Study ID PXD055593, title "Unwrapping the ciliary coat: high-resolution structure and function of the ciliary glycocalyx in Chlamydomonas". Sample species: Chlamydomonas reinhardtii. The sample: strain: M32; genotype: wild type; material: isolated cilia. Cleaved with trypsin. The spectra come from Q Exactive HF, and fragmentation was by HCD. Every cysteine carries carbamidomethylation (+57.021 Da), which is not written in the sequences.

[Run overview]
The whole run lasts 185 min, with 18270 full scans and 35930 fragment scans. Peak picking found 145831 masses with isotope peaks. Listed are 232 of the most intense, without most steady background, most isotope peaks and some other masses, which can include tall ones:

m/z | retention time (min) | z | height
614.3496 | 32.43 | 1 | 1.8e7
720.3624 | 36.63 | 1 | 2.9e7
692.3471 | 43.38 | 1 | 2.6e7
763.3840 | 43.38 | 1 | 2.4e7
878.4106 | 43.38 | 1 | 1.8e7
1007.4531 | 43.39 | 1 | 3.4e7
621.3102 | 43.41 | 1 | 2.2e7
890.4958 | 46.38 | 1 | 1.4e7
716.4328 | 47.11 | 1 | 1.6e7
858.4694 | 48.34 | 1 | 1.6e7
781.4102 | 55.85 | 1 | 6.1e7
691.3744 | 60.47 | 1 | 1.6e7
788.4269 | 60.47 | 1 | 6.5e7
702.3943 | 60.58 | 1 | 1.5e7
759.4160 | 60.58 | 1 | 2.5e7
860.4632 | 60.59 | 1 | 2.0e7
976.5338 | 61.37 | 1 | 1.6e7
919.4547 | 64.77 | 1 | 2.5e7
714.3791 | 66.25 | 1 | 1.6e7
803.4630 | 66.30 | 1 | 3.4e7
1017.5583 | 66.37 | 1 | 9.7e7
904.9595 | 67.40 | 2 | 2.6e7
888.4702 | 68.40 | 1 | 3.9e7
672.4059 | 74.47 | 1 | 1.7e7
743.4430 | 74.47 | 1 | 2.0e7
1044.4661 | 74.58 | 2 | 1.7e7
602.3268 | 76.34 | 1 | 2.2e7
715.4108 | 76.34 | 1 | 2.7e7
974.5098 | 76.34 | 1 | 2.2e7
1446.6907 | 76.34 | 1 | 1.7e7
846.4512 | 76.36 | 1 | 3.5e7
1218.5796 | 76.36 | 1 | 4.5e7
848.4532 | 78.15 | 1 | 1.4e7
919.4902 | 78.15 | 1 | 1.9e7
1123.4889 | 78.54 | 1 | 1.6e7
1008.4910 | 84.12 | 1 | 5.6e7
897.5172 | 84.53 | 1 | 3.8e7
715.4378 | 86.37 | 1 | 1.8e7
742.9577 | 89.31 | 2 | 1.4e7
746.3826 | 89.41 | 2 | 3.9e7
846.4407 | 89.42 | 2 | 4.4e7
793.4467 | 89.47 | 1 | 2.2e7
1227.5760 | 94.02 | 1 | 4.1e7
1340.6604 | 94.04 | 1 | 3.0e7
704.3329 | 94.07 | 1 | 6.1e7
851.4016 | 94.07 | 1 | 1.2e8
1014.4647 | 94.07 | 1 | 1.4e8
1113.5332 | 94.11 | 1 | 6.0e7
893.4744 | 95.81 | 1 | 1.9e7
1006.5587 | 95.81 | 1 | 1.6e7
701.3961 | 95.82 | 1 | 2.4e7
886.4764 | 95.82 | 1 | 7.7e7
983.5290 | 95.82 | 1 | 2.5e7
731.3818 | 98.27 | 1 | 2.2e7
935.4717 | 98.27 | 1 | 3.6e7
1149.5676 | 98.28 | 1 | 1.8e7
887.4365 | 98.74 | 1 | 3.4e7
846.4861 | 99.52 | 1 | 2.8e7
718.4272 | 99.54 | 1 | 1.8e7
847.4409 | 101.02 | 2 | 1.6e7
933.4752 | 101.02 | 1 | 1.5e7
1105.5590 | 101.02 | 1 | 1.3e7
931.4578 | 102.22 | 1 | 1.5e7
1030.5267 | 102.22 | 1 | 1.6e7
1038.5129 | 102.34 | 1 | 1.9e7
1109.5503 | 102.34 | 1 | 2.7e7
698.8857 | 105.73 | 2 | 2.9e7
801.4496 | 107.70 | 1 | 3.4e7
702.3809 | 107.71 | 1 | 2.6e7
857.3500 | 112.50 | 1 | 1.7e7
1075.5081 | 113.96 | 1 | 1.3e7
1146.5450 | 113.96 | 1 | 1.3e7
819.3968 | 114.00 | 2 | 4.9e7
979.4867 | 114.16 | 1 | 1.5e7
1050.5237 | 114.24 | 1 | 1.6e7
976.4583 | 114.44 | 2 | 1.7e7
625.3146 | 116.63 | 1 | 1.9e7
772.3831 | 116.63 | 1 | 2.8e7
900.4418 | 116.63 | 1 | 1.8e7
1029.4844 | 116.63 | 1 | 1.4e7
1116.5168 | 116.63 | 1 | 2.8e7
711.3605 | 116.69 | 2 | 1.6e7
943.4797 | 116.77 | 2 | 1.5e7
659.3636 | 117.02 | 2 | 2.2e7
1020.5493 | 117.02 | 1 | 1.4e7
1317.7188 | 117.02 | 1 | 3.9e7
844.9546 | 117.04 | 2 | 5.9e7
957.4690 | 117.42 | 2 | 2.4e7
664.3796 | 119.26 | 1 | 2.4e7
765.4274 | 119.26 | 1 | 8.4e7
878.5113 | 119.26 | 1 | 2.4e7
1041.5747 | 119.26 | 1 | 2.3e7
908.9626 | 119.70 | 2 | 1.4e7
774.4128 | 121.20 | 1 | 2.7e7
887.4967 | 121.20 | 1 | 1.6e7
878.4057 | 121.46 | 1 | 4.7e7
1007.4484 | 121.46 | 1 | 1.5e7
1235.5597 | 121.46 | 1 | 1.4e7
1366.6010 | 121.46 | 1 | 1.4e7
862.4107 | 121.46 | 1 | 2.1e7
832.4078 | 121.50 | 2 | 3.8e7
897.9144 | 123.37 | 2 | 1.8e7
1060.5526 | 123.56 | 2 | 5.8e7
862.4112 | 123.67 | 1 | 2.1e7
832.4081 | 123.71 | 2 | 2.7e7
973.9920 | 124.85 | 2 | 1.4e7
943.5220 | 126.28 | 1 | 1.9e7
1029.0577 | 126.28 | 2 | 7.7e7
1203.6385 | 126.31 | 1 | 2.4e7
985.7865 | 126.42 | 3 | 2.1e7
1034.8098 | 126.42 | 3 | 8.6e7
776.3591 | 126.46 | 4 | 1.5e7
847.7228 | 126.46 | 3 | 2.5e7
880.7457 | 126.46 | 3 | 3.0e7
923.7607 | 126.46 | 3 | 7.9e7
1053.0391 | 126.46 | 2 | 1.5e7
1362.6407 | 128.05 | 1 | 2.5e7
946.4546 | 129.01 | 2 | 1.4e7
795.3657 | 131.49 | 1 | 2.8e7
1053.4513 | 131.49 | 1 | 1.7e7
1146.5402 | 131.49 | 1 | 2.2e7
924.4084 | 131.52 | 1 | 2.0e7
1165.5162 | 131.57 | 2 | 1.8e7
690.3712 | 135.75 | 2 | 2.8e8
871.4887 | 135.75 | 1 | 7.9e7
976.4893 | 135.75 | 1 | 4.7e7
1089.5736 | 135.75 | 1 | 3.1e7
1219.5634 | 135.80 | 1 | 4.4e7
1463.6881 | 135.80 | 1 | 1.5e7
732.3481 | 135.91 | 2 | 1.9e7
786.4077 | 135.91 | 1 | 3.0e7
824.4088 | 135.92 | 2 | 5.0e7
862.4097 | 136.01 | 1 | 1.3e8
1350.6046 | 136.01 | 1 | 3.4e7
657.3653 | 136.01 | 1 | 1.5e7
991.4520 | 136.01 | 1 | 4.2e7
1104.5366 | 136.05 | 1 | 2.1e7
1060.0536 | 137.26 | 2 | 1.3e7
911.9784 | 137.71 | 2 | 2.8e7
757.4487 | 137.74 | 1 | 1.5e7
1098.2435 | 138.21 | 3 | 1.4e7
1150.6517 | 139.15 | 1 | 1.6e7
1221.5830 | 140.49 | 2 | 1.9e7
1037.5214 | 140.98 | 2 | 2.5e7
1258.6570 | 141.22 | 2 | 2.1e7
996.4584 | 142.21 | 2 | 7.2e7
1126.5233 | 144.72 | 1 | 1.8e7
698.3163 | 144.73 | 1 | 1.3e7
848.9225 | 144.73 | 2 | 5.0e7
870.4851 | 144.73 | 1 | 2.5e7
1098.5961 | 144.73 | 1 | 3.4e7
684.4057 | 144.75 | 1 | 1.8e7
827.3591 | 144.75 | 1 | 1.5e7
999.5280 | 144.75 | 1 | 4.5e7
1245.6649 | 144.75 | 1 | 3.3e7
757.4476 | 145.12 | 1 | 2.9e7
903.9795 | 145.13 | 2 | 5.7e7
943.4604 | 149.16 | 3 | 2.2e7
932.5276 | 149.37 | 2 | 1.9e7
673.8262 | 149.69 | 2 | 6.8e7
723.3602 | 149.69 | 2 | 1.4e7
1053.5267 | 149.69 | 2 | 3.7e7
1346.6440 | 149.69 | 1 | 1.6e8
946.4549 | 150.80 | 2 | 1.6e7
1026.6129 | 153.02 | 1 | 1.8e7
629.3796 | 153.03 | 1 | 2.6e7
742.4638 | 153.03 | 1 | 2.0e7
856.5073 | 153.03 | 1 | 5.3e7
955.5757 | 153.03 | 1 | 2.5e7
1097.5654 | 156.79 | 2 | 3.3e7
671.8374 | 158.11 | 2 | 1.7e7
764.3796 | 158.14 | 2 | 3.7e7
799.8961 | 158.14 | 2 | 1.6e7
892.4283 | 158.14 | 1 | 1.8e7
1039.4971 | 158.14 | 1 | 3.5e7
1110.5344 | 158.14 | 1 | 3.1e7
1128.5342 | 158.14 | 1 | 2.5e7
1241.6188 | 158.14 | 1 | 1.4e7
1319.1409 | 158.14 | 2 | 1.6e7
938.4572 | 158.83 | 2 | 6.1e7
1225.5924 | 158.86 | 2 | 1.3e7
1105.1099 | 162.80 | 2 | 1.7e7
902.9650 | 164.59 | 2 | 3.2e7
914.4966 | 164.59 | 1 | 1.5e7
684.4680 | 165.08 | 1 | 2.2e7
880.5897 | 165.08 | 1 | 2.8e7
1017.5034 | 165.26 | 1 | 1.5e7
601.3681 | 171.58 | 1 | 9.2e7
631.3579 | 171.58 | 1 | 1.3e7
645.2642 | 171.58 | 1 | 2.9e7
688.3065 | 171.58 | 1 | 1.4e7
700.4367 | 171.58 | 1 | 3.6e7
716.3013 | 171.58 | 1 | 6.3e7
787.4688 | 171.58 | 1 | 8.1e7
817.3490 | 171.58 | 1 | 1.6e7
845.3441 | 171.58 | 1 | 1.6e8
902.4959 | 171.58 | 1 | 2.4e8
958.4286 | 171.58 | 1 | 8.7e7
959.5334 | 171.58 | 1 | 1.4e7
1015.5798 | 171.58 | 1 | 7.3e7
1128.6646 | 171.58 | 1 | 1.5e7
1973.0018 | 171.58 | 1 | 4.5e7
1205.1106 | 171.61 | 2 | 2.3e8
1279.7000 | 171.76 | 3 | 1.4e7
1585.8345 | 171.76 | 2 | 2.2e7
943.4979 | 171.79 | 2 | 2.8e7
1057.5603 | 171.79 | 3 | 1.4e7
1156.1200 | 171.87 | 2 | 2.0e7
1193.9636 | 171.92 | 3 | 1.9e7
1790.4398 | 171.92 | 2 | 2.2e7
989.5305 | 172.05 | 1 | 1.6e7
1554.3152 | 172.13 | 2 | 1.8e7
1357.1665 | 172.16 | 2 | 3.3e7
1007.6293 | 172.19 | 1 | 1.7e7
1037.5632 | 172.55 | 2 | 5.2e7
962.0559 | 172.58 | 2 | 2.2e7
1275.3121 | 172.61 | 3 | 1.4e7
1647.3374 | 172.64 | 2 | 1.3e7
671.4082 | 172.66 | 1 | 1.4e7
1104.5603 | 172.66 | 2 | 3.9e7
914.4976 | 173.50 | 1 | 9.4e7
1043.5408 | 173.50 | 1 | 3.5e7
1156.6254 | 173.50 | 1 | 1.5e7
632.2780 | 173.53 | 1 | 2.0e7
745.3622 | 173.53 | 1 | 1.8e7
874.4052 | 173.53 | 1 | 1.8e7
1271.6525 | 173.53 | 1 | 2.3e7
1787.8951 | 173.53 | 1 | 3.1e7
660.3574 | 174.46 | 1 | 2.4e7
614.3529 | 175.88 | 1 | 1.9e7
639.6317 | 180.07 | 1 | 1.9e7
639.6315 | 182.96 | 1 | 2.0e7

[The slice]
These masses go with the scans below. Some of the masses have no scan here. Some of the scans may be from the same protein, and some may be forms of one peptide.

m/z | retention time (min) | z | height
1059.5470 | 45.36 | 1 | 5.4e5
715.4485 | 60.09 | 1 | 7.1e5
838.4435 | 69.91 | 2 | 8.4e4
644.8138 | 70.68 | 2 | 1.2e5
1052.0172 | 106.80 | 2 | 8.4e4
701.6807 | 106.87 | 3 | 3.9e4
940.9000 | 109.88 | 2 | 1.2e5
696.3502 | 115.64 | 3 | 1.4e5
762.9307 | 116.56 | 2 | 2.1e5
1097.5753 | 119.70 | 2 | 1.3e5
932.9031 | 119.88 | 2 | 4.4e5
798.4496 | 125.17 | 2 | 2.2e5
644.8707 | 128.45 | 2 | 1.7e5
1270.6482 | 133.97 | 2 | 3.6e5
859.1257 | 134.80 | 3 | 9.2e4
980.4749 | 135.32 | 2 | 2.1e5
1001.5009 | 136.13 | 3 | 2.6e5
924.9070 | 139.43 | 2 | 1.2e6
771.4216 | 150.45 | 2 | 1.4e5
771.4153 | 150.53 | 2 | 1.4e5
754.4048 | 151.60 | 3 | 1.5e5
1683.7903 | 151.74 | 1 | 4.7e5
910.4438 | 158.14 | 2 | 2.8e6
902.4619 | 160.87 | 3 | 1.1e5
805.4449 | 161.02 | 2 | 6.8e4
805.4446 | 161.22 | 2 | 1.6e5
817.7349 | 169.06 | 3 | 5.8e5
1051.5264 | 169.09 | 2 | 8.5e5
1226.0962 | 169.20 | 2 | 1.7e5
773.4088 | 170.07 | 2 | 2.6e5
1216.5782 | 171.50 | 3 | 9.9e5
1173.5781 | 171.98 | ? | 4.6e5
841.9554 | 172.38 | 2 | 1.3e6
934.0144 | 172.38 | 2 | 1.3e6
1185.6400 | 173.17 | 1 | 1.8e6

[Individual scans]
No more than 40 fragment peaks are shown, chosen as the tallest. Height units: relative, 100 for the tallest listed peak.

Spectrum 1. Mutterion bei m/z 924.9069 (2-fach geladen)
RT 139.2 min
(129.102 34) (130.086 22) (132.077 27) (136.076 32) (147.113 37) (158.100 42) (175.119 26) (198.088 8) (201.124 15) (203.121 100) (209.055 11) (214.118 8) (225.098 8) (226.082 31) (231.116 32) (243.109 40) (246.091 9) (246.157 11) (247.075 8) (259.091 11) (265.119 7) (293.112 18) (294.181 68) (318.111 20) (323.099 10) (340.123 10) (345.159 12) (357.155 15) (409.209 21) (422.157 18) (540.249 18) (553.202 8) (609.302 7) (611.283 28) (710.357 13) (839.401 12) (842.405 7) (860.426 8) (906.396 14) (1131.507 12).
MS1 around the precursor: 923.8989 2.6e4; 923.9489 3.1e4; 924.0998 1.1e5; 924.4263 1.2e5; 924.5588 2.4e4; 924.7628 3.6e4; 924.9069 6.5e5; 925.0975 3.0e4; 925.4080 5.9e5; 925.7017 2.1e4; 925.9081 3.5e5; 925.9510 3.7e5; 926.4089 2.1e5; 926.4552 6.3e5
Candidate: MVNQNMYEEVAMDFK
Match confidence: high, 99%
Identified fragments:
147.113 y1
294.181 y2
409.209 y3
540.249 y4
611.283 y5
710.357 y6
839.401 y7
1131.507 y9
231.116 b2
345.159 b3
129.102 y1-H2O
130.086 y1-NH3
203.121 a2
214.118 VN internal
243.109 NQ internal
246.091 NM internal
247.075 MD internal
259.091 EE internal
265.119 YE-CO internal
293.112 YE internal
318.111 AMD internal
422.157 YEE internal
136.076 imm(Y)

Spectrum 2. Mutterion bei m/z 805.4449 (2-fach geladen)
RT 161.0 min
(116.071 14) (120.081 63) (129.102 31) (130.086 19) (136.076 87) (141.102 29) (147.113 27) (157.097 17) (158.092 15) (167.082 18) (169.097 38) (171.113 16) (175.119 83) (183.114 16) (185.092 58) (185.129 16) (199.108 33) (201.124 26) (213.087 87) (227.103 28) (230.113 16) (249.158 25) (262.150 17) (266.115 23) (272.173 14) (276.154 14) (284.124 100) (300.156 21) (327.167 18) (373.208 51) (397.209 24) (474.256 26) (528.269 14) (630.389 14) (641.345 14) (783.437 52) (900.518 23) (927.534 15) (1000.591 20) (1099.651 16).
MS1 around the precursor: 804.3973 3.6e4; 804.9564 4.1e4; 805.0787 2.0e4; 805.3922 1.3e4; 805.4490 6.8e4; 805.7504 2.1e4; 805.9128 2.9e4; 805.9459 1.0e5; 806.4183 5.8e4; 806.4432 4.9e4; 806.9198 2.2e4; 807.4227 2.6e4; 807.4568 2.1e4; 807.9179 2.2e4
Candidate: DPALDLDLALVTPEK
Match confidence: high, 99%
Identified fragments:
147.113 y1
276.154 y2
373.208 y3
474.256 y4
213.087 b2
284.124 b3
397.209 b4
129.102 y1-H2O
130.086 y1-NH3
266.115 b3-H2O
185.092 a2
300.156 ALD internal

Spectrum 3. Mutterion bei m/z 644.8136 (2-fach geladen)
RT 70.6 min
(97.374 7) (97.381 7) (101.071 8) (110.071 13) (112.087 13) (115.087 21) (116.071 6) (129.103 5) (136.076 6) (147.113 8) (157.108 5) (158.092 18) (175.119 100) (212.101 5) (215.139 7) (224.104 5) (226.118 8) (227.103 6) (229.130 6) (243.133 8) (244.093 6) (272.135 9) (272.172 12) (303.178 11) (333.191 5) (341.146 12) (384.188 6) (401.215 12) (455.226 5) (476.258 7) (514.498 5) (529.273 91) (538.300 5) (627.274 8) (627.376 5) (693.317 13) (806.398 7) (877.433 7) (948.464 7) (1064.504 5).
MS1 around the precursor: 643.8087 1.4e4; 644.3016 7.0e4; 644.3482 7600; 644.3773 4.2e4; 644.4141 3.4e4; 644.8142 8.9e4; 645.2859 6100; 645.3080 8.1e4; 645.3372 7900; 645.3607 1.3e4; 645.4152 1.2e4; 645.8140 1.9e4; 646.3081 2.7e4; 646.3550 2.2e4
Candidate: PQDAALSGSESAR
Match confidence: high, 99%
Identified fragments:
175.119 y1
333.191 y3
693.317 y7
806.398 y8
877.433 y9
948.464 y10
226.118 b2
341.146 b3
157.108 y1-H2O
158.092 y1-NH3
229.130 y2-NH3
101.071 imm(Q)
112.087 imm(R-NH3)

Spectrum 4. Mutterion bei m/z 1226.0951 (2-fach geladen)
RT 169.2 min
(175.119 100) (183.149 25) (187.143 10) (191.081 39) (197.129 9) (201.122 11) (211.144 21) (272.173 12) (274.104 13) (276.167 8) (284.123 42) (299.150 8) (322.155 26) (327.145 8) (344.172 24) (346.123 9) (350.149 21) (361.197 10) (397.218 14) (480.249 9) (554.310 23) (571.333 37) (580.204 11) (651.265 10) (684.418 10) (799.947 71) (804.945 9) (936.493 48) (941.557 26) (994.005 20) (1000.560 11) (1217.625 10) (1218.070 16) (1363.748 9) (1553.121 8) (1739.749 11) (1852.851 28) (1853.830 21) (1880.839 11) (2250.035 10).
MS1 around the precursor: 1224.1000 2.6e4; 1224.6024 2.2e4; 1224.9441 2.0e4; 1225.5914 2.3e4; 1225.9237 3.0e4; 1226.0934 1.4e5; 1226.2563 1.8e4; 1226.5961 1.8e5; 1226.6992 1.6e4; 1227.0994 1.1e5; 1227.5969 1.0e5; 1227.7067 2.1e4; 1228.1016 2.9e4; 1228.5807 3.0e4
Candidate: YWDDASDAFRPGEGSLLPLWR
Match confidence: fairly high, 90%
Identified fragments:
175.119 y1
361.197 y2
571.333 y4
684.418 y5
941.557 y8
799.947 y14(2+)
936.493 y17(2+)
994.005 y18(2+)
350.149 b2
580.204 b4
1880.839 b17
344.172 y2-NH3
554.310 y4-NH3
1363.748 y12-NH3
322.155 a2
1852.851 a17
183.149 LP-CO internal
201.122 SL internal
211.144 LP internal
274.104 DAS internal
284.123 PGE internal

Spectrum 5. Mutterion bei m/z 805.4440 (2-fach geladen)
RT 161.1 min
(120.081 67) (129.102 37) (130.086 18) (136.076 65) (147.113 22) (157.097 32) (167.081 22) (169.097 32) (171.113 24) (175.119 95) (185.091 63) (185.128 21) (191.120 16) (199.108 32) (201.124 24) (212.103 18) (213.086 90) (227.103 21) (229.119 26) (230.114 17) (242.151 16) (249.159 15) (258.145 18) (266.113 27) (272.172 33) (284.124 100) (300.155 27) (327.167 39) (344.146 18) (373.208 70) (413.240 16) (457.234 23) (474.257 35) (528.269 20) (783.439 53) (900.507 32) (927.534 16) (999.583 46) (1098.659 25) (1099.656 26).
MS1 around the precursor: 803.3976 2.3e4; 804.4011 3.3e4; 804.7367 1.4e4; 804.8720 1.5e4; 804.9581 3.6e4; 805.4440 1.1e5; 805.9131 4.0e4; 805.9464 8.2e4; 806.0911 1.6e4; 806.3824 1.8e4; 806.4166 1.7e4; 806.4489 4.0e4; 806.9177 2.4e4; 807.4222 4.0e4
Same precursor as scan 2 and at about the same time. The peaks in common include that scan's b2, b3, y1, y3 and y4.
Candidate: DPALDLDLALVTPEK
Match confidence: fairly high, 90%
Identified fragments:
147.113 y1
373.208 y3
474.257 y4
213.086 b2
284.124 b3
129.102 y1-H2O
130.086 y1-NH3
258.145 y2-H2O
457.234 y4-NH3
266.113 b3-H2O
185.091 a2
300.155 ALD internal
344.146 DLD internal
413.240 ALDL internal

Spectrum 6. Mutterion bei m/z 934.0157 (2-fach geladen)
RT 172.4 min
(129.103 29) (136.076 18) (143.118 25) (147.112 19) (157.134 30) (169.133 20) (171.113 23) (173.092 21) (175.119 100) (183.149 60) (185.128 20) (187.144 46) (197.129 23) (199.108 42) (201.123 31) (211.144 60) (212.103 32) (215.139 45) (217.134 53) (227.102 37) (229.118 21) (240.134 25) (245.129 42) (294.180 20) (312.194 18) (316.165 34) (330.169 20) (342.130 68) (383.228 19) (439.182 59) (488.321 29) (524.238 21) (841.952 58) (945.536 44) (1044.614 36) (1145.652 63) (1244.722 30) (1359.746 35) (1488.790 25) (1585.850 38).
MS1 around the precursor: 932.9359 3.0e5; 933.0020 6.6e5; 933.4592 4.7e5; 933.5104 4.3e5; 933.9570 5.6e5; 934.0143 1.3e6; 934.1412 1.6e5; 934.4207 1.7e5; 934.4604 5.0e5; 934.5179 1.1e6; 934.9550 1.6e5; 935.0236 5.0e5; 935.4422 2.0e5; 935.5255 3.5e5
Candidate: ALPPEDVTVNTIESLLR
Match confidence: high, 99%
Identified fragments:
175.119 y1
488.321 y4
945.536 y8
1044.614 y9
1145.652 y10
1244.722 y11
1359.746 y12
1488.790 y13
1585.850 y14
841.952 y15(2+)
185.128 b2
157.134 a2
330.169 IES internal
342.130 PED internal
439.182 PPED internal

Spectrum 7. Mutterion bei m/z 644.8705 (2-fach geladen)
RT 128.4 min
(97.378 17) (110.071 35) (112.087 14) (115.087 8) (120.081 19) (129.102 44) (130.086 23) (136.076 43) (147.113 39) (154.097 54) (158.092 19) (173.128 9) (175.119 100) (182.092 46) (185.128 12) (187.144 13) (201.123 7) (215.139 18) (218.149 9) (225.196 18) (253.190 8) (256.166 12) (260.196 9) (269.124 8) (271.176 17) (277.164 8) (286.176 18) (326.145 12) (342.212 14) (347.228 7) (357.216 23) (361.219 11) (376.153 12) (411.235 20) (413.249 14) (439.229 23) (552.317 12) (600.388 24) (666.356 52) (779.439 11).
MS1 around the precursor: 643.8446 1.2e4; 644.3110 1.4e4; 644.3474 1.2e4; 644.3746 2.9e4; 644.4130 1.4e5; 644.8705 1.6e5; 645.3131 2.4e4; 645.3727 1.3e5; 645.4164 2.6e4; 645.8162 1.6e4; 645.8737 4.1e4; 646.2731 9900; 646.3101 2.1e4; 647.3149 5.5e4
Candidate: QASGLINIYS[Dehydrated]LK
Match confidence: very low, 20%
Not ruled out: QAS[Dehydrated]GLINIYSLK [very low, 15%]; another sequence or form [medium, 65%]
Identified fragments for the leading candidate:
147.113 y1
260.196 y2
129.102 y1-H2O
130.086 y1-NH3
182.092 b2-H2O
269.124 b3-H2O
326.145 b4-H2O
439.229 b5-H2O
552.317 b6-H2O
666.356 b7-H2O
779.439 b8-H2O
136.076 imm(Y)

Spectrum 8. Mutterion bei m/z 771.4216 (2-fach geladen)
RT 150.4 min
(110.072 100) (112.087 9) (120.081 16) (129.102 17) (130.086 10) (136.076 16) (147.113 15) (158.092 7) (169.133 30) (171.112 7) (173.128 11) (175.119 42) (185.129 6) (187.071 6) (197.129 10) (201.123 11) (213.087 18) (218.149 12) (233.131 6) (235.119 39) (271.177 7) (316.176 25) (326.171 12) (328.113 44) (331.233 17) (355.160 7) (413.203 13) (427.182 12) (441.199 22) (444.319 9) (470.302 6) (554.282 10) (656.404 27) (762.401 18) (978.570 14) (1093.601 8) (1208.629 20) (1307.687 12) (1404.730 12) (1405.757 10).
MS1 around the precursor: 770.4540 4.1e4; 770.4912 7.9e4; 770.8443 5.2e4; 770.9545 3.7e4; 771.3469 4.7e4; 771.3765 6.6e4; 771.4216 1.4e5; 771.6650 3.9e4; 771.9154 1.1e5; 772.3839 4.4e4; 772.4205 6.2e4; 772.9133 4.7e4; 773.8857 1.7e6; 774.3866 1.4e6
Candidate: HPVDDMLGLYILR
Match confidence: fairly high, 90%
Identified fragments:
175.119 y1
978.570 y8
1093.601 y9
1208.629 y10
1307.687 y11
1404.730 y12
235.119 b2
158.092 y1-NH3
271.177 y2-NH3
316.176 b3-H2O
762.401 p-H2O(2+)
169.133 PV-CO internal
171.112 LG internal
197.129 PV internal
427.182 PVDD internal
110.072 imm(H)
112.087 imm(R-NH3)
136.076 imm(Y)

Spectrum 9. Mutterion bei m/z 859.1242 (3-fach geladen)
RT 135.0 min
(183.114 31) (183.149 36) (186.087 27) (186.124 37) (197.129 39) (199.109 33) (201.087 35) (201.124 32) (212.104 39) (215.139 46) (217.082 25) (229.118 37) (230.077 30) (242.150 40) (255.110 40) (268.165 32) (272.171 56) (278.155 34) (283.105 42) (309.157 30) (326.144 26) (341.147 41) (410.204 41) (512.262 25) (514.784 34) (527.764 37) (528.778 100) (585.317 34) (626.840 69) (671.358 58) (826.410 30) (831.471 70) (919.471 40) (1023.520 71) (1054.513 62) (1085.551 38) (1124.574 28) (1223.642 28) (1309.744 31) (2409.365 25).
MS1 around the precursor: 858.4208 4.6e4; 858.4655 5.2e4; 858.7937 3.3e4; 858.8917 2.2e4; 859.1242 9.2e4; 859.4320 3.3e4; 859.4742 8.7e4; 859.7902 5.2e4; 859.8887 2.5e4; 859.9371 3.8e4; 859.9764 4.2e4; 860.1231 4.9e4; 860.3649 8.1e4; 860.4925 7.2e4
Candidate: ASRDPALDLDLALVTPEKGPEGPGR picked at isotope +1
Match confidence: low, 60%
Not ruled out: another sequence or form [low, 40%]
Identified fragments:
1023.520 y10
512.262 y10(2+)
1124.574 y11
1223.642 y12
826.410 b8
1054.513 b10
527.764 b10(2+)

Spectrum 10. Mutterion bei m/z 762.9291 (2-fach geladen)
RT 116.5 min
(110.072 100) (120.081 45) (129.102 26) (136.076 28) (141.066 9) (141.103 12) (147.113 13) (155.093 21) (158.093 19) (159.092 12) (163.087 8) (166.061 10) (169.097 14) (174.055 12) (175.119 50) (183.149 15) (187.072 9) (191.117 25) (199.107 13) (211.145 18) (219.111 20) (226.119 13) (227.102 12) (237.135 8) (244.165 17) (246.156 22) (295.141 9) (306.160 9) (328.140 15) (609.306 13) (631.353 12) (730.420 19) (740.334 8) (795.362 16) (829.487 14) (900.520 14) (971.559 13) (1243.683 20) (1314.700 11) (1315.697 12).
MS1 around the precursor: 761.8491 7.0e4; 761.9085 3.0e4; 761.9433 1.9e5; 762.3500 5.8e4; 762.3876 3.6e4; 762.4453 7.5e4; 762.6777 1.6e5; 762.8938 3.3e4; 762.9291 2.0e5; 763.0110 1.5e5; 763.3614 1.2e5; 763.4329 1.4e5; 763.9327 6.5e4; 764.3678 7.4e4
Candidate: LPAGSGAAAVVGAVAASR
Match confidence: fairly high, 90%
Identified fragments:
175.119 y1
631.353 y7
730.420 y8
829.487 y9
900.520 y10
971.559 y11
1243.683 y15
1314.700 y16
211.145 b2
158.093 y1-NH3
183.149 a2
226.119 PAG internal
1315.697 y16 iso1

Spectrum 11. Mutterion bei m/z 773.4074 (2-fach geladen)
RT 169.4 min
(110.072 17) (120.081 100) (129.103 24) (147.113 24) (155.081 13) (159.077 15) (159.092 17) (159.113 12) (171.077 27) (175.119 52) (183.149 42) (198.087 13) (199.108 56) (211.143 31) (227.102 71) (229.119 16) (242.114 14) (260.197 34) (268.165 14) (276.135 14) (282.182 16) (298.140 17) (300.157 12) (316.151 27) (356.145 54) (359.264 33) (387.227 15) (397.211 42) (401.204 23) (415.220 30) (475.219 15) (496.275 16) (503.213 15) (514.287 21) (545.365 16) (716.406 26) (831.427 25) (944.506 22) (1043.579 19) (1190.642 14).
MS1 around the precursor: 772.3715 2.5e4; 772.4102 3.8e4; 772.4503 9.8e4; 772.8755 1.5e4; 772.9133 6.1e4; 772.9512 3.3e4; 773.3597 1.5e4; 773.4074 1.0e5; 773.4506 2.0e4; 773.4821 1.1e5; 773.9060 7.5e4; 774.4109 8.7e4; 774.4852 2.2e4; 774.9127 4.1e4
Candidate: PEEFVIDTALQQR
Match confidence: high, 99%
Identified fragments:
175.119 y1
716.406 y6
831.427 y7
944.506 y8
1043.579 y9
1190.642 y10
227.102 b2
356.145 b3
503.213 b4
199.108 a2
475.219 a4
229.119 ID internal
401.204 IDTA internal
120.081 imm(F)

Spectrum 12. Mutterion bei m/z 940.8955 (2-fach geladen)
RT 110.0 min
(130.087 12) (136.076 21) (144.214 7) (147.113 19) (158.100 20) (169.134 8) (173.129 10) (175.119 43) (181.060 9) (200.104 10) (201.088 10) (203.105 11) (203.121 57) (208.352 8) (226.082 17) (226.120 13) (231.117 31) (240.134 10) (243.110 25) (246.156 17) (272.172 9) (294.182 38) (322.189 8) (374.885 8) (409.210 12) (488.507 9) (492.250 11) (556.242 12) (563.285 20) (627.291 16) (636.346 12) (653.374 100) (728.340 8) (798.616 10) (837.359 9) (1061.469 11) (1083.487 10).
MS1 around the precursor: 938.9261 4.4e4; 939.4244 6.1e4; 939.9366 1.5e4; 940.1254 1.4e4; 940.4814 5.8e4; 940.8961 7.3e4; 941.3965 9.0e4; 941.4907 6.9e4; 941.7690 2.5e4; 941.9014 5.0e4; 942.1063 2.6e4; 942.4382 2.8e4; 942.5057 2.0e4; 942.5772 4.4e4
Against scan 1, the neutral mass is about 31.98 Da heavier. Recurring here: that scan's b2, y1, y2 and y3.
Candidate: MVNQNM[Oxidation]YEEVAM[Oxidation]DFK
Match confidence: fairly high, 90%
Identified fragments:
147.113 y1
294.182 y2
409.210 y3
556.242 y4
231.117 b2
130.087 y1-NH3
492.250 y4-CH4SO
563.285 y5-CH4SO
203.121 a2
136.076 imm(Y)

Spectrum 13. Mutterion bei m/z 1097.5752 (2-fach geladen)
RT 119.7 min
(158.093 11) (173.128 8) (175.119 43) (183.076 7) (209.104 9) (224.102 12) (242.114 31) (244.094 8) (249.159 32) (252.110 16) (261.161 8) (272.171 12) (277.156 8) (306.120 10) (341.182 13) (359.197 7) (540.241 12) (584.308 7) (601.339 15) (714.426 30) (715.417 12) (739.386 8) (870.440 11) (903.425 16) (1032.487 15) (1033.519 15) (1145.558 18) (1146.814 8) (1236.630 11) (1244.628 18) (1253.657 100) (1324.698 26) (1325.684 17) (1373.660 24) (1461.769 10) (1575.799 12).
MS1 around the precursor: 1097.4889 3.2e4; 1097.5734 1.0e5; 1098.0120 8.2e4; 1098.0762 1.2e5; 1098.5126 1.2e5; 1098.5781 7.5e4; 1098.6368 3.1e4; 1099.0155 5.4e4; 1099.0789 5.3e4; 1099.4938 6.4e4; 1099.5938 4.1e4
Candidate: no confident match

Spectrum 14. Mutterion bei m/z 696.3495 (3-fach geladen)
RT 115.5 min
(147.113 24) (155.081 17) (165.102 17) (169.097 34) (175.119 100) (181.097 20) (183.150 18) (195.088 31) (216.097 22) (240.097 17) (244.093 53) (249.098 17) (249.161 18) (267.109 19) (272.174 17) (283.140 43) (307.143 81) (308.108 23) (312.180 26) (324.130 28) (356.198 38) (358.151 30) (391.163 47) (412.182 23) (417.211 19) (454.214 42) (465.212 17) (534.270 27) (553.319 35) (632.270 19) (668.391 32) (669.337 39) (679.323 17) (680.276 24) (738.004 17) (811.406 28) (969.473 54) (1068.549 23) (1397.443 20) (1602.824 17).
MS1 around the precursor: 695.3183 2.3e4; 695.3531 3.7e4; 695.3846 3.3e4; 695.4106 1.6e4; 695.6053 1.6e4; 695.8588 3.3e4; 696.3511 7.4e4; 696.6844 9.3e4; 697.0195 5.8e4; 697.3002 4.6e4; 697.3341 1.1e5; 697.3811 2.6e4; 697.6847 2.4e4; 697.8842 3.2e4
Candidate: MPGQESIYLVGTEEGAIHR
Match confidence: fairly high, 90%
Identified fragments:
175.119 y1
312.180 y2
553.319 y5
811.406 y7
969.473 y9
1068.549 y10
283.140 PGQ internal
412.182 PGQE internal

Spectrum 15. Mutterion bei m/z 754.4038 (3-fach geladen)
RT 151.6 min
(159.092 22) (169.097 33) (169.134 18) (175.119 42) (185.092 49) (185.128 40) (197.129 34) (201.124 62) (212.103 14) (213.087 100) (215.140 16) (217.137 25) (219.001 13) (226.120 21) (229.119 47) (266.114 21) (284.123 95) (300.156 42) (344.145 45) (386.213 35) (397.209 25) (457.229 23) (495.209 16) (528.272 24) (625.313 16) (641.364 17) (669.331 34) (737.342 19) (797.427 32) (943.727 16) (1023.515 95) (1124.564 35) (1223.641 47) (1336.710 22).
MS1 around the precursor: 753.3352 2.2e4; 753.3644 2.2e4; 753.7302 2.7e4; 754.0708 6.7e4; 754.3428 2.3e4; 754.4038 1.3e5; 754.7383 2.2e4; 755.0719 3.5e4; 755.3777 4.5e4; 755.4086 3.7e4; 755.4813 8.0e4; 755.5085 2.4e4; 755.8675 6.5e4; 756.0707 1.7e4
Candidate: DPALDLDLALVTPEKGPEGPGR picked at isotope +1
Match confidence: high, 99%
Identified fragments:
175.119 y1
386.213 y4
669.331 y7
797.427 y8
1023.515 y10
1124.564 y11
1223.641 y12
1336.710 y13
213.087 b2
284.123 b3
397.209 b4
625.313 b6
266.114 b3-H2O
185.092 a2
169.097 PA internal
185.128 AL internal
201.124 VT internal
212.103 GPG internal
229.119 LD internal
300.156 ALD internal
344.145 DLD internal
457.229 LDLD internal

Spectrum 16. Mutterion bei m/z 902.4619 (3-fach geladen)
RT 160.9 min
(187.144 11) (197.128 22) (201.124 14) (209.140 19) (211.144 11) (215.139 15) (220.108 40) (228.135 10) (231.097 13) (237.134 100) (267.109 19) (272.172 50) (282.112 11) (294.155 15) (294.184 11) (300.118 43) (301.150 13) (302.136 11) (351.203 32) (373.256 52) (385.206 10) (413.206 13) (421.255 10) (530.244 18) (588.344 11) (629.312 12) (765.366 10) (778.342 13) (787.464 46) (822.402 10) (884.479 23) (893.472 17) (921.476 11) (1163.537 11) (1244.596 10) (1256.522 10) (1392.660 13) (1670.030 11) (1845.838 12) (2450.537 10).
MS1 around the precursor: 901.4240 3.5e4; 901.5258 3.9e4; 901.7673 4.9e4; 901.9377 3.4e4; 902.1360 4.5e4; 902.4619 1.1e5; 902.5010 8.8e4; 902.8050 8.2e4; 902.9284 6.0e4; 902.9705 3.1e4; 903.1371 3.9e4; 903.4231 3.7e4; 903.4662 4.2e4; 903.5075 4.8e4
Candidate: VHGSYYALAGGSVHEALVDLTGGVGFK picked at isotope +1
Match confidence: fairly high, 90%
Identified fragments:
294.184 y2
351.203 y3
893.472 y9
237.134 b2
294.155 b3
778.342 b7
1163.537 b12
1244.596 b13-H2O
209.140 a2
301.150 GGSV internal

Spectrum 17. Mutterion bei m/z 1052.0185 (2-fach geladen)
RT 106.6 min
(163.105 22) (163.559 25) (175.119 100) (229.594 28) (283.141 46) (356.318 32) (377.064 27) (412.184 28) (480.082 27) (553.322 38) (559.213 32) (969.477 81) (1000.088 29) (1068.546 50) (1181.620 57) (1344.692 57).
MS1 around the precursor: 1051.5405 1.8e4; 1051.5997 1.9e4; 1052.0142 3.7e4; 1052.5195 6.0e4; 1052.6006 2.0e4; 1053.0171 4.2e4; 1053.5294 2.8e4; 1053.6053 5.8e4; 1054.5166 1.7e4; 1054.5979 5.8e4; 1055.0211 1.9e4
Relative to scan 14, this peptide measures about 16.00 Da heavier. Recurring here: scan 14's y1, y5, y9 and y10.
Candidate: M[Oxidation]PGQESIYLVGTEEGAIHR
Match confidence: fairly high, 90%
Identified fragments:
175.119 y1
553.322 y5
969.477 y9
1068.546 y10
1181.620 y11
1344.692 y12
559.213 b5
283.141 PGQ internal
412.184 PGQE internal

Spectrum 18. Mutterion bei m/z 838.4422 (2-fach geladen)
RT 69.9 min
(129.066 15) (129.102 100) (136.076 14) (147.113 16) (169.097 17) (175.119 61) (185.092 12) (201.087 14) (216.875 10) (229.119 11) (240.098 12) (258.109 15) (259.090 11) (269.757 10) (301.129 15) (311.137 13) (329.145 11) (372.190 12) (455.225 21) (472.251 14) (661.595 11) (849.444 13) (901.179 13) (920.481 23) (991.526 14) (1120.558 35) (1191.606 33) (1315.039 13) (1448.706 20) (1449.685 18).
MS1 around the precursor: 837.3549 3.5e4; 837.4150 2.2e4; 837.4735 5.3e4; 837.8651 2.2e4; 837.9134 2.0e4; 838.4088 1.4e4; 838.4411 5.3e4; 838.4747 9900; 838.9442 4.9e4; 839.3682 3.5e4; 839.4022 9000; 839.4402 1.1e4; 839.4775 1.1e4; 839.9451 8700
Candidate: KVEQAEAATLYPAER
Match confidence: high, 99%
Identified fragments:
175.119 y1
472.251 y4
849.444 y7
920.481 y8
991.526 y9
1120.558 y10
1191.606 y11
1448.706 y13
455.225 y4-NH3
169.097 PA internal
201.087 AE internal
229.119 VE internal
240.098 EQ-H2O internal
258.109 EQ internal
311.137 EQA-H2O internal
329.145 EQA internal
136.076 imm(Y)

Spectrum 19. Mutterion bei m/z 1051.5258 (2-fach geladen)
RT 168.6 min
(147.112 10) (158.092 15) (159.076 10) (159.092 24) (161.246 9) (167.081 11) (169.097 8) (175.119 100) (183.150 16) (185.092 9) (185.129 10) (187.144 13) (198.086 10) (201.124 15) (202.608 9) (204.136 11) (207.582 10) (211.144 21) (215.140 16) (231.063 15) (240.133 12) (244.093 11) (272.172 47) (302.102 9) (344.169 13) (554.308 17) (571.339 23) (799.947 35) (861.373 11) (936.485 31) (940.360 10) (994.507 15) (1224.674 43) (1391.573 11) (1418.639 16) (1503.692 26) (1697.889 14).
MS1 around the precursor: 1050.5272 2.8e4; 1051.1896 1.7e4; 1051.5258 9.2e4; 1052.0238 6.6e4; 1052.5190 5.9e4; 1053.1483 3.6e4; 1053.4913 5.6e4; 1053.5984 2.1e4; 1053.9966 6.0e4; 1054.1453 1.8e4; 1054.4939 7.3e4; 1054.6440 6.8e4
Against scan 4, the neutral mass is about 349.14 Da lighter. Recurring here: that scan's y1, y4, y14(2+) and y17(2+). Moved by the same mass: that scan's b4 to 231.063 (b2 here).
Candidate: DDASDAFRPGEGSLLPLWR
Match confidence: fairly high, 90%
Identified fragments:
175.119 y1
571.339 y4
1224.674 y11
799.947 y14(2+)
936.485 y17(2+)
231.063 b2
302.102 b3
1418.639 b14
158.092 y1-NH3
344.169 y2-NH3
554.308 y4-NH3
159.076 AS internal
183.150 LP-CO internal
201.124 SL internal
211.144 LP internal
244.093 GEG internal
159.092 imm(W)

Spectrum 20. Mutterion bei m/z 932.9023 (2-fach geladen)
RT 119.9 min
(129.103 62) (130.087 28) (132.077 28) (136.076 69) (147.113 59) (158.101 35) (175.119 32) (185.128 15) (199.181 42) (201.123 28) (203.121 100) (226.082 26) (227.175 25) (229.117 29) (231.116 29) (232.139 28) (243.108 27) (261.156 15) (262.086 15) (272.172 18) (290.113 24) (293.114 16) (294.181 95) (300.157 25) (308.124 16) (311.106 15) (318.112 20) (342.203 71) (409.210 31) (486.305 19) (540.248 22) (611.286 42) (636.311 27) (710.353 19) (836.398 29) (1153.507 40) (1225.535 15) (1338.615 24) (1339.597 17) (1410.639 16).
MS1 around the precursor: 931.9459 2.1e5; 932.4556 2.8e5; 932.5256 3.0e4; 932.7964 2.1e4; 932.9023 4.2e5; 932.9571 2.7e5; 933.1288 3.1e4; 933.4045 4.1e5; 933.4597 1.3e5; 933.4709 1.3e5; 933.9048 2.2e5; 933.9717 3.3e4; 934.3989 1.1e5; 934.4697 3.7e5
Against scan 12, the neutral mass is about 15.99 Da lighter. Shared peaks include that scan's b2, y1, y2 and y3. Shifted by that mass: scan 12's y4 to 540.248.
Candidate: MVNQNM[Oxidation]YEEVAMDFK
Match confidence: high, 99%
Identified fragments:
147.113 y1
294.181 y2
409.210 y3
540.248 y4
611.286 y5
710.353 y6
231.116 b2
129.103 y1-H2O
130.087 y1-NH3
203.121 a2
300.157 EVA internal
318.112 AMD internal
136.076 imm(Y)

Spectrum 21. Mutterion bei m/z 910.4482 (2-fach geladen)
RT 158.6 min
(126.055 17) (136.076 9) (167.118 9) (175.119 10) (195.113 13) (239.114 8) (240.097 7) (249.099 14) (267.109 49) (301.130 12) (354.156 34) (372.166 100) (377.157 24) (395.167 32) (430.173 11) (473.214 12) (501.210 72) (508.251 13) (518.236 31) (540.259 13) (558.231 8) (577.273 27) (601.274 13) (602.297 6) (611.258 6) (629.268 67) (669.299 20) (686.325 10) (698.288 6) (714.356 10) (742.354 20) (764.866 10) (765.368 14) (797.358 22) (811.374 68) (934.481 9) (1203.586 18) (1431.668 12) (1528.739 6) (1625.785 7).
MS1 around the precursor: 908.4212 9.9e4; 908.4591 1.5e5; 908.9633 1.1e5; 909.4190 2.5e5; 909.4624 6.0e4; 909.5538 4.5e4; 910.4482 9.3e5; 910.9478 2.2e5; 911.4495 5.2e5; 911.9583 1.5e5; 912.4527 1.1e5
Candidate: PPPPPMPGDEAFAMPIR
Match confidence: fairly high, 90%
Identified fragments:
175.119 y1
934.481 y8
1203.586 y11
602.297 y11(2+)
1431.668 y13
1528.739 y14
764.866 y14(2+)
1625.785 y15
195.113 b2
714.356 b7
167.118 a2
765.368 y14(2+) iso1

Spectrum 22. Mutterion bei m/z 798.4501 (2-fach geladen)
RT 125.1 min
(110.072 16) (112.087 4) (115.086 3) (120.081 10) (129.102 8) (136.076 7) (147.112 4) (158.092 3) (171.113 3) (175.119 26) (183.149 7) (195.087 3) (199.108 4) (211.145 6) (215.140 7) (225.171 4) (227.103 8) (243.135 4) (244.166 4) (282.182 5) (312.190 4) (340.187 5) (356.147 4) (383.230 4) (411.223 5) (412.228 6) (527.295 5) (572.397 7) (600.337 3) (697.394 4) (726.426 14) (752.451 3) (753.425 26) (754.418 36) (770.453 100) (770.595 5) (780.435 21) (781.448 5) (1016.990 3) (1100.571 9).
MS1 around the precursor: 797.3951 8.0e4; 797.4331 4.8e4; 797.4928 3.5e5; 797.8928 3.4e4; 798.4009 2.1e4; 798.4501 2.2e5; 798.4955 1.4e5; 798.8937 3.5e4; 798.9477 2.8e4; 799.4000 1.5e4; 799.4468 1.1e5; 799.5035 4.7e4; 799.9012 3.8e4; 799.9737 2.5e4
Candidate: TPLALAGEAGQLEAVR
Match confidence: fairly high, 90%
Identified fragments:
175.119 y1
1100.571 y11
199.108 b2
312.190 b3
383.230 b4
753.425 b8
158.092 y1-NH3
697.394 y6-H2O
754.418 y7-H2O
171.113 a2
282.182 PLA internal
112.087 imm(R-NH3)

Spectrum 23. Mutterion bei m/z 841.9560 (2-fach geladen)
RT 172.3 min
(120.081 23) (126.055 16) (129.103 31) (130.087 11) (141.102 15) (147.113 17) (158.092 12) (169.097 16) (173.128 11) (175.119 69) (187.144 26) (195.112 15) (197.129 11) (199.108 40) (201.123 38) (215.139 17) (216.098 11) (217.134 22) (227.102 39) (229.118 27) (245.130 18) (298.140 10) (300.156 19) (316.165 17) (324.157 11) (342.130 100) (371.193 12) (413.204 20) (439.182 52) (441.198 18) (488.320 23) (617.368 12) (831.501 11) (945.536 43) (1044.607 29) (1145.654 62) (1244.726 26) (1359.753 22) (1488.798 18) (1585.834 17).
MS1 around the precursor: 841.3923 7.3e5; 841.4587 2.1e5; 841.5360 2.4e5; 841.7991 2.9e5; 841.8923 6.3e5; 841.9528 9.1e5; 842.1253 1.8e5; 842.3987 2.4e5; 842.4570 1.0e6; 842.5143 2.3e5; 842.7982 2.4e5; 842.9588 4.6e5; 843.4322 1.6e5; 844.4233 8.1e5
Against scan 6, this peptide measures about 184.12 Da lighter. The two peak together, so the shorter may have broken off the longer in the ion source. The peaks in common include scan 6's y4, y8, y9, y10, y11, y12, y13 and y14.
Candidate: PPEDVTVNTIESLLR
Match confidence: high, 99%
Identified fragments:
175.119 y1
488.320 y4
617.368 y5
831.501 y7
945.536 y8
1044.607 y9
1145.654 y10
1244.726 y11
1359.753 y12
1488.798 y13
1585.834 y14
195.112 b2
324.157 b3
439.182 b4
158.092 y1-NH3
173.128 VT-CO internal
187.144 TI-CO internal
197.129 TI-H2O internal
199.108 PE-CO internal
201.123 VT internal
215.139 TI internal
216.098 NT internal
227.102 PE internal
342.130 PED internal
441.198 PEDV internal

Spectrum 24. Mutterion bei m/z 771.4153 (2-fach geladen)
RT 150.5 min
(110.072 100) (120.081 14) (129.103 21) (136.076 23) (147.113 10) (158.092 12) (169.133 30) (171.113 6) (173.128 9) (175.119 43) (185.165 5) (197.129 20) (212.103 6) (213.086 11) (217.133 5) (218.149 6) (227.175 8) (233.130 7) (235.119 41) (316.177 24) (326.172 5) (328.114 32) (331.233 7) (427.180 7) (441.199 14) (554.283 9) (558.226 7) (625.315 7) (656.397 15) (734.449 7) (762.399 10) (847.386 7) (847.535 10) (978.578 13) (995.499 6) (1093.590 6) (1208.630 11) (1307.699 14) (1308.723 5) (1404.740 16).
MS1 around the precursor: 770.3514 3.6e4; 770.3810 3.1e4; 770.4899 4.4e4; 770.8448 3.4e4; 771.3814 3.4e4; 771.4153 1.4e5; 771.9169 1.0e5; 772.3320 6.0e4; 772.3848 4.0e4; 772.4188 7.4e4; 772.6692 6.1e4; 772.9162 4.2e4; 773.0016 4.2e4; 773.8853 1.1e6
The same precursor as scan 8 and at about the same time. Shared peaks include that scan's b2, y1, y8, y9, y10, y11 and y12.
Candidate: HPVDDMLGLYILR
Match confidence: high, 99%
Identified fragments:
175.119 y1
734.449 y6
847.535 y7
978.578 y8
1093.590 y9
1208.630 y10
1307.699 y11
1404.740 y12
235.119 b2
158.092 y1-NH3
316.177 b3-H2O
847.386 b8-H2O
762.399 p-H2O(2+)
169.133 PV-CO internal
171.113 LG internal
197.129 PV internal
227.175 IL internal
427.180 PVDD internal
110.072 imm(H)
136.076 imm(Y)

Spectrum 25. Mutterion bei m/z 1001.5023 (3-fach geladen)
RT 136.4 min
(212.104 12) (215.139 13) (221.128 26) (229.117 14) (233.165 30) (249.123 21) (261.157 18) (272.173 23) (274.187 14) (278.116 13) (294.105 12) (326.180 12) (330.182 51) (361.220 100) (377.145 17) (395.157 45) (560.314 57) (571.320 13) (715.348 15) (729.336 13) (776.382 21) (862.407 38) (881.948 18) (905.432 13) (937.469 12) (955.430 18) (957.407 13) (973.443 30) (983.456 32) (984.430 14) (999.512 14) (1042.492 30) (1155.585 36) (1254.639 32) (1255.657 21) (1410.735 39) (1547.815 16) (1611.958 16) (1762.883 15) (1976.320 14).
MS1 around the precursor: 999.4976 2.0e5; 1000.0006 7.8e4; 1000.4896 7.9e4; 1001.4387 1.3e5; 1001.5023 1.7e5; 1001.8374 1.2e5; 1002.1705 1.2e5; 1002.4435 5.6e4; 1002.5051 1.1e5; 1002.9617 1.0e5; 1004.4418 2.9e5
Candidate: VTFLDDTTLAYASGHGVVLHETDSGLQR
Match confidence: fairly high, 90%
Identified fragments:
560.314 y5
776.382 y7
905.432 y8
1042.492 y9
1155.585 y10
1254.639 y11
1410.735 y13
1547.815 y14
1762.883 y17
881.948 y17(2+)
330.182 b3-H2O

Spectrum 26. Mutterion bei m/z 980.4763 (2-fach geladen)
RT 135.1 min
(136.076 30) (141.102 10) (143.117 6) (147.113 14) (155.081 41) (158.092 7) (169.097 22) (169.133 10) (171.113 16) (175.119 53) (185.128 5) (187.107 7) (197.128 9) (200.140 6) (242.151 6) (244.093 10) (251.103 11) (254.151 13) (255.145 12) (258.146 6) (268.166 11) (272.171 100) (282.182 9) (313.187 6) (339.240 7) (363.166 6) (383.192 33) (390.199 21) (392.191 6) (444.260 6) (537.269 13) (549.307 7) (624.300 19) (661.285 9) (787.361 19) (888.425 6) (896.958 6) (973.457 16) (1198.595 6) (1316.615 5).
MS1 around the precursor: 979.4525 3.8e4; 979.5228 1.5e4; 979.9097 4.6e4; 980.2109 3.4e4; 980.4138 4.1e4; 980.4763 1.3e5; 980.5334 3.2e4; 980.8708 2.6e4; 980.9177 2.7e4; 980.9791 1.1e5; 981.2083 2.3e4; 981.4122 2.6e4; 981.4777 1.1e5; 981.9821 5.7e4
Candidate: VPGLDYDQVSVYSFGGEK
Match confidence: high, 99%
Identified fragments:
147.113 y1
390.199 y4
537.269 y5
624.300 y6
787.361 y7
973.457 y9
197.128 b2
254.151 b3
258.146 y2-H2O
169.133 a2
244.093 GGE internal
268.166 PGL internal
383.192 PGLD internal
661.285 PGLDYD internal
136.076 imm(Y)

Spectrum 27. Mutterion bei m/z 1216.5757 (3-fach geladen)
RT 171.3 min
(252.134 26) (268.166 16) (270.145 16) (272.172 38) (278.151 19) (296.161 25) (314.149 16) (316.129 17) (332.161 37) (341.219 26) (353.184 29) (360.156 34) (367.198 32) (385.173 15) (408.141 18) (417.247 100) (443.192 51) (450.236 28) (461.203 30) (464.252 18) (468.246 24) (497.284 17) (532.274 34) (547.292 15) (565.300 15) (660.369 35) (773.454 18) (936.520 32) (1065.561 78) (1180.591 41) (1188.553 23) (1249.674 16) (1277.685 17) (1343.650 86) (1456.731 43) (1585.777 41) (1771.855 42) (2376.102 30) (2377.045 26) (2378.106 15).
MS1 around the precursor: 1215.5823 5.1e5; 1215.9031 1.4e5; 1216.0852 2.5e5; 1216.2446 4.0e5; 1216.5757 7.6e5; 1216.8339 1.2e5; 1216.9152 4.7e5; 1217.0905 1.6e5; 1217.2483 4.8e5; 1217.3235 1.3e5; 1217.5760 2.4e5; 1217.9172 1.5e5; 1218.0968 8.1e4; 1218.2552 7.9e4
Candidate: ETFTEPPPTATVSGACTQWEIYDEYIKDLER picked at isotope +1
Match confidence: fairly high, 90%
Identified fragments:
417.247 y3
532.274 y4
660.369 y5
773.454 y6
936.520 y7
1065.561 y8
1180.591 y9
1343.650 y10
1456.731 y11
1585.777 y12
1771.855 y13
2376.102 y19
1188.553 y19(2+)
360.156 b3-H2O
461.203 b4-H2O
252.134 PTA-H2O internal
270.145 PTA internal
278.151 PPT-H2O internal
296.161 PPT internal
316.129 WE internal
367.198 PPTA internal
408.141 YDE internal
464.252 PPPTA internal
468.246 PPTAT internal
565.300 PPPTAT internal

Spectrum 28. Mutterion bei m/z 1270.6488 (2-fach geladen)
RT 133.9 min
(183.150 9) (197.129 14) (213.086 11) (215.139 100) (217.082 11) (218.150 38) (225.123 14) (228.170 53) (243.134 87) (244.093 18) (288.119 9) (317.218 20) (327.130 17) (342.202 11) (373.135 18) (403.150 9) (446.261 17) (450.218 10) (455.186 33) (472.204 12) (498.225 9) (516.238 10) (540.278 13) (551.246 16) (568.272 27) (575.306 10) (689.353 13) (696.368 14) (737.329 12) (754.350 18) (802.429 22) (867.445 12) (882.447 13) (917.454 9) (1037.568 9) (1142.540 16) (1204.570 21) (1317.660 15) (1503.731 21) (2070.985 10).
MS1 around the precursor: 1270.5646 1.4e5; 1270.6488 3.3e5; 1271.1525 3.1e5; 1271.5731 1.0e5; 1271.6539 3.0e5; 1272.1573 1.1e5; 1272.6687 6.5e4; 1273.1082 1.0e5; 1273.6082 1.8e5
Candidate: EIVKPDNQLWLSEADLNEEVAK
Match confidence: high, 99%
Identified fragments:
218.150 y2
317.218 y3
446.261 y4
575.306 y5
689.353 y6
802.429 y7
917.454 y8
1204.570 y11
1317.660 y12
1503.731 y13
2070.985 y18
243.134 b2
342.202 b3
1037.568 b9
225.123 b2-H2O
215.139 a2
213.086 PD internal
217.082 SE internal
228.170 VK internal
244.093 NE internal
288.119 SEA internal
327.130 PDN internal
373.135 NEE internal
455.186 PDNQ internal
472.204 DLNE internal
568.272 PDNQL internal
754.350 PDNQLW internal

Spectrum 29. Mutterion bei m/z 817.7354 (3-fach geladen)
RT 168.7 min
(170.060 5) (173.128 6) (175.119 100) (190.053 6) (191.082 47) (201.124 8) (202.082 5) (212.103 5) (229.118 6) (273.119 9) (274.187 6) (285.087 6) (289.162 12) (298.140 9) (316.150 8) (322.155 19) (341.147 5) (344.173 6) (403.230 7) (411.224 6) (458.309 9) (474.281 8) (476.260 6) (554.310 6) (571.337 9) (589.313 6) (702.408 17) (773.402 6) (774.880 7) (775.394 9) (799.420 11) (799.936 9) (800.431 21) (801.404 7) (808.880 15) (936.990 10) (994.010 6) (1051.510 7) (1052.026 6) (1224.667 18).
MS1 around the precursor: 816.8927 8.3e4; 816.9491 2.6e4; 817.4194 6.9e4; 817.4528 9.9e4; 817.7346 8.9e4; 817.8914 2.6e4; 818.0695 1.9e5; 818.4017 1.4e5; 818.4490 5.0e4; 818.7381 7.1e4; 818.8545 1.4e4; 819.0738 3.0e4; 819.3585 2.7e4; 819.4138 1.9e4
The same neutral mass as scan 4, in a different charge state. The peaks in common include scan 4's y1, y4, y14(2+) and y18(2+).
Candidate: YWDDASDAFRPGEGSLLPLWR
Match confidence: fairly high, 90%
Identified fragments:
175.119 y1
474.281 y3
571.337 y4
1224.667 y11
799.936 y14(2+)
994.010 y18(2+)
1051.510 y19(2+)
344.173 y2-NH3
554.310 y4-NH3
322.155 a2
341.147 PGEG internal

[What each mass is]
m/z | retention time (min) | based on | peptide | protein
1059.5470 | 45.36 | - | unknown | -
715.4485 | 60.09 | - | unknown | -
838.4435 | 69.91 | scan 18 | KVEQAEAATLYPAER | Cilia- and flagella-associated protein 43 (A0A2K3DHL8)
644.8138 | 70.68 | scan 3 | PQDAALSGSESAR | Uncharacterized protein (A0A2K3DV21)
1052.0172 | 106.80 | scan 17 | M[Oxidation]PGQESIYLVGTEEGAIHR | ODA9
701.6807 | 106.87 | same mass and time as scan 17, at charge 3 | M[Oxidation]PGQESIYLVGTEEGAIHR | ODA9
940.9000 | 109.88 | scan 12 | MVNQNM[Oxidation]YEEVAM[Oxidation]DFK | ODA9
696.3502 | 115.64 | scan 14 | MPGQESIYLVGTEEGAIHR | ODA9
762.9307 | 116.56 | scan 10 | LPAGSGAAAVVGAVAASR | Cilia- and flagella-associated protein 43 (A0A2K3DHL8)
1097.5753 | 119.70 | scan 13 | unknown | -
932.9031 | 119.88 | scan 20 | MVNQNM[Oxidation]YEEVAMDFK | ODA9
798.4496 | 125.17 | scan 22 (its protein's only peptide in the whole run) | TPLALAGEAGQLEAVR | Uncharacterized protein (A0A2K3DGV6) (rests on one peptide)
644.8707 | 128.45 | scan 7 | QASGLINIYS[Dehydrated]LK (only a guess) | ODA9, if the peptide is right
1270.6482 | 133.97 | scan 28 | EIVKPDNQLWLSEADLNEEVAK | ODA9
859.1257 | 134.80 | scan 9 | ASRDPALDLDLALVTPEKGPEGPGR picked at isotope +1 (uncertain) | Calpain catalytic domain-containing protein (A0A2K3DB06), if the peptide is right
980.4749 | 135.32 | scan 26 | VPGLDYDQVSVYSFGGEK | Uncharacterized protein (A0A2K3DV21)
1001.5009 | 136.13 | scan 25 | VTFLDDTTLAYASGHGVVLHETDSGLQR | Cilia- and flagella-associated protein 43 (A0A2K3DHL8)
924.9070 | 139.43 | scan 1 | MVNQNMYEEVAMDFK | ODA9
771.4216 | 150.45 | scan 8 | HPVDDMLGLYILR | Calpain catalytic domain-containing protein (A0A2K3DB06)
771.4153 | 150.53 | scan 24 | HPVDDMLGLYILR | Calpain catalytic domain-containing protein (A0A2K3DB06)
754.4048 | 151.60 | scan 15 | DPALDLDLALVTPEKGPEGPGR picked at isotope +1 | Calpain catalytic domain-containing protein (A0A2K3DB06)
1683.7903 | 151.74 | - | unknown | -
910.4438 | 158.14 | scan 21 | PPPPPMPGDEAFAMPIR | ODA9
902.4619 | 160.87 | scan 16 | VHGSYYALAGGSVHEALVDLTGGVGFK picked at isotope +1 | Calpain catalytic domain-containing protein (A0A2K3DB06)
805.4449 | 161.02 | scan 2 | DPALDLDLALVTPEK | Calpain catalytic domain-containing protein (A0A2K3DB06)
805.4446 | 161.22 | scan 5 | DPALDLDLALVTPEK | Calpain catalytic domain-containing protein (A0A2K3DB06)
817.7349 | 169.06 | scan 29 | YWDDASDAFRPGEGSLLPLWR | ODA9
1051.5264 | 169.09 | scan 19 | DDASDAFRPGEGSLLPLWR | ODA9
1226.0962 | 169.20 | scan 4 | YWDDASDAFRPGEGSLLPLWR | ODA9
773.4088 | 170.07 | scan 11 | PEEFVIDTALQQR | Cilia- and flagella-associated protein 43 (A0A2K3DHL8)
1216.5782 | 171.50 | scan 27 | ETFTEPPPTATVSGACTQWEIYDEYIKDLER picked at isotope +1 | ODA9
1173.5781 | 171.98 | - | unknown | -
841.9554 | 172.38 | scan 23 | PPEDVTVNTIESLLR | Calpain catalytic domain-containing protein (A0A2K3DB06)
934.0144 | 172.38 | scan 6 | ALPPEDVTVNTIESLLR | Calpain catalytic domain-containing protein (A0A2K3DB06)
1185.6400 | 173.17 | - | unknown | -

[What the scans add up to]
- Scans 1, 4, 12, 14, 17, 19, 20, 21, 27, 28 and 29: 7 peptides of Dynein, 78 kDa intermediate chain, flagellar outer arm (ODA9, Q39578). These scans cover residues 32-70, 185-215, 266-301 and 485-503 of its 683 residues. Scan 7 may belong here too.
- Scans 2, 5, 6, 8, 15, 16, 23 and 24: 6 peptides of Calpain catalytic domain-containing protein (CHLRE_10g448850v5, A0A2K3DB06). These scans cover residues 44-60, 222-248, 663-684 and 807-819 of its 891 residues. Scan 9 may belong here too.
- Scans 3 and 26: 2 peptides of Uncharacterized protein (CHLRE_03g143827v5, A0A2K3DV21). These scans cover residues 91-108 and 114-126 of its 1706 residues.
- Scans 10, 11, 18 and 25: 4 peptides of Cilia- and flagella-associated protein 43 (CHLRE_08g374700v5, A0A2K3DHL8). These scans cover residues 15-42, 1214-1226, 1332-1346 and 2468-2485 of its 2630 residues.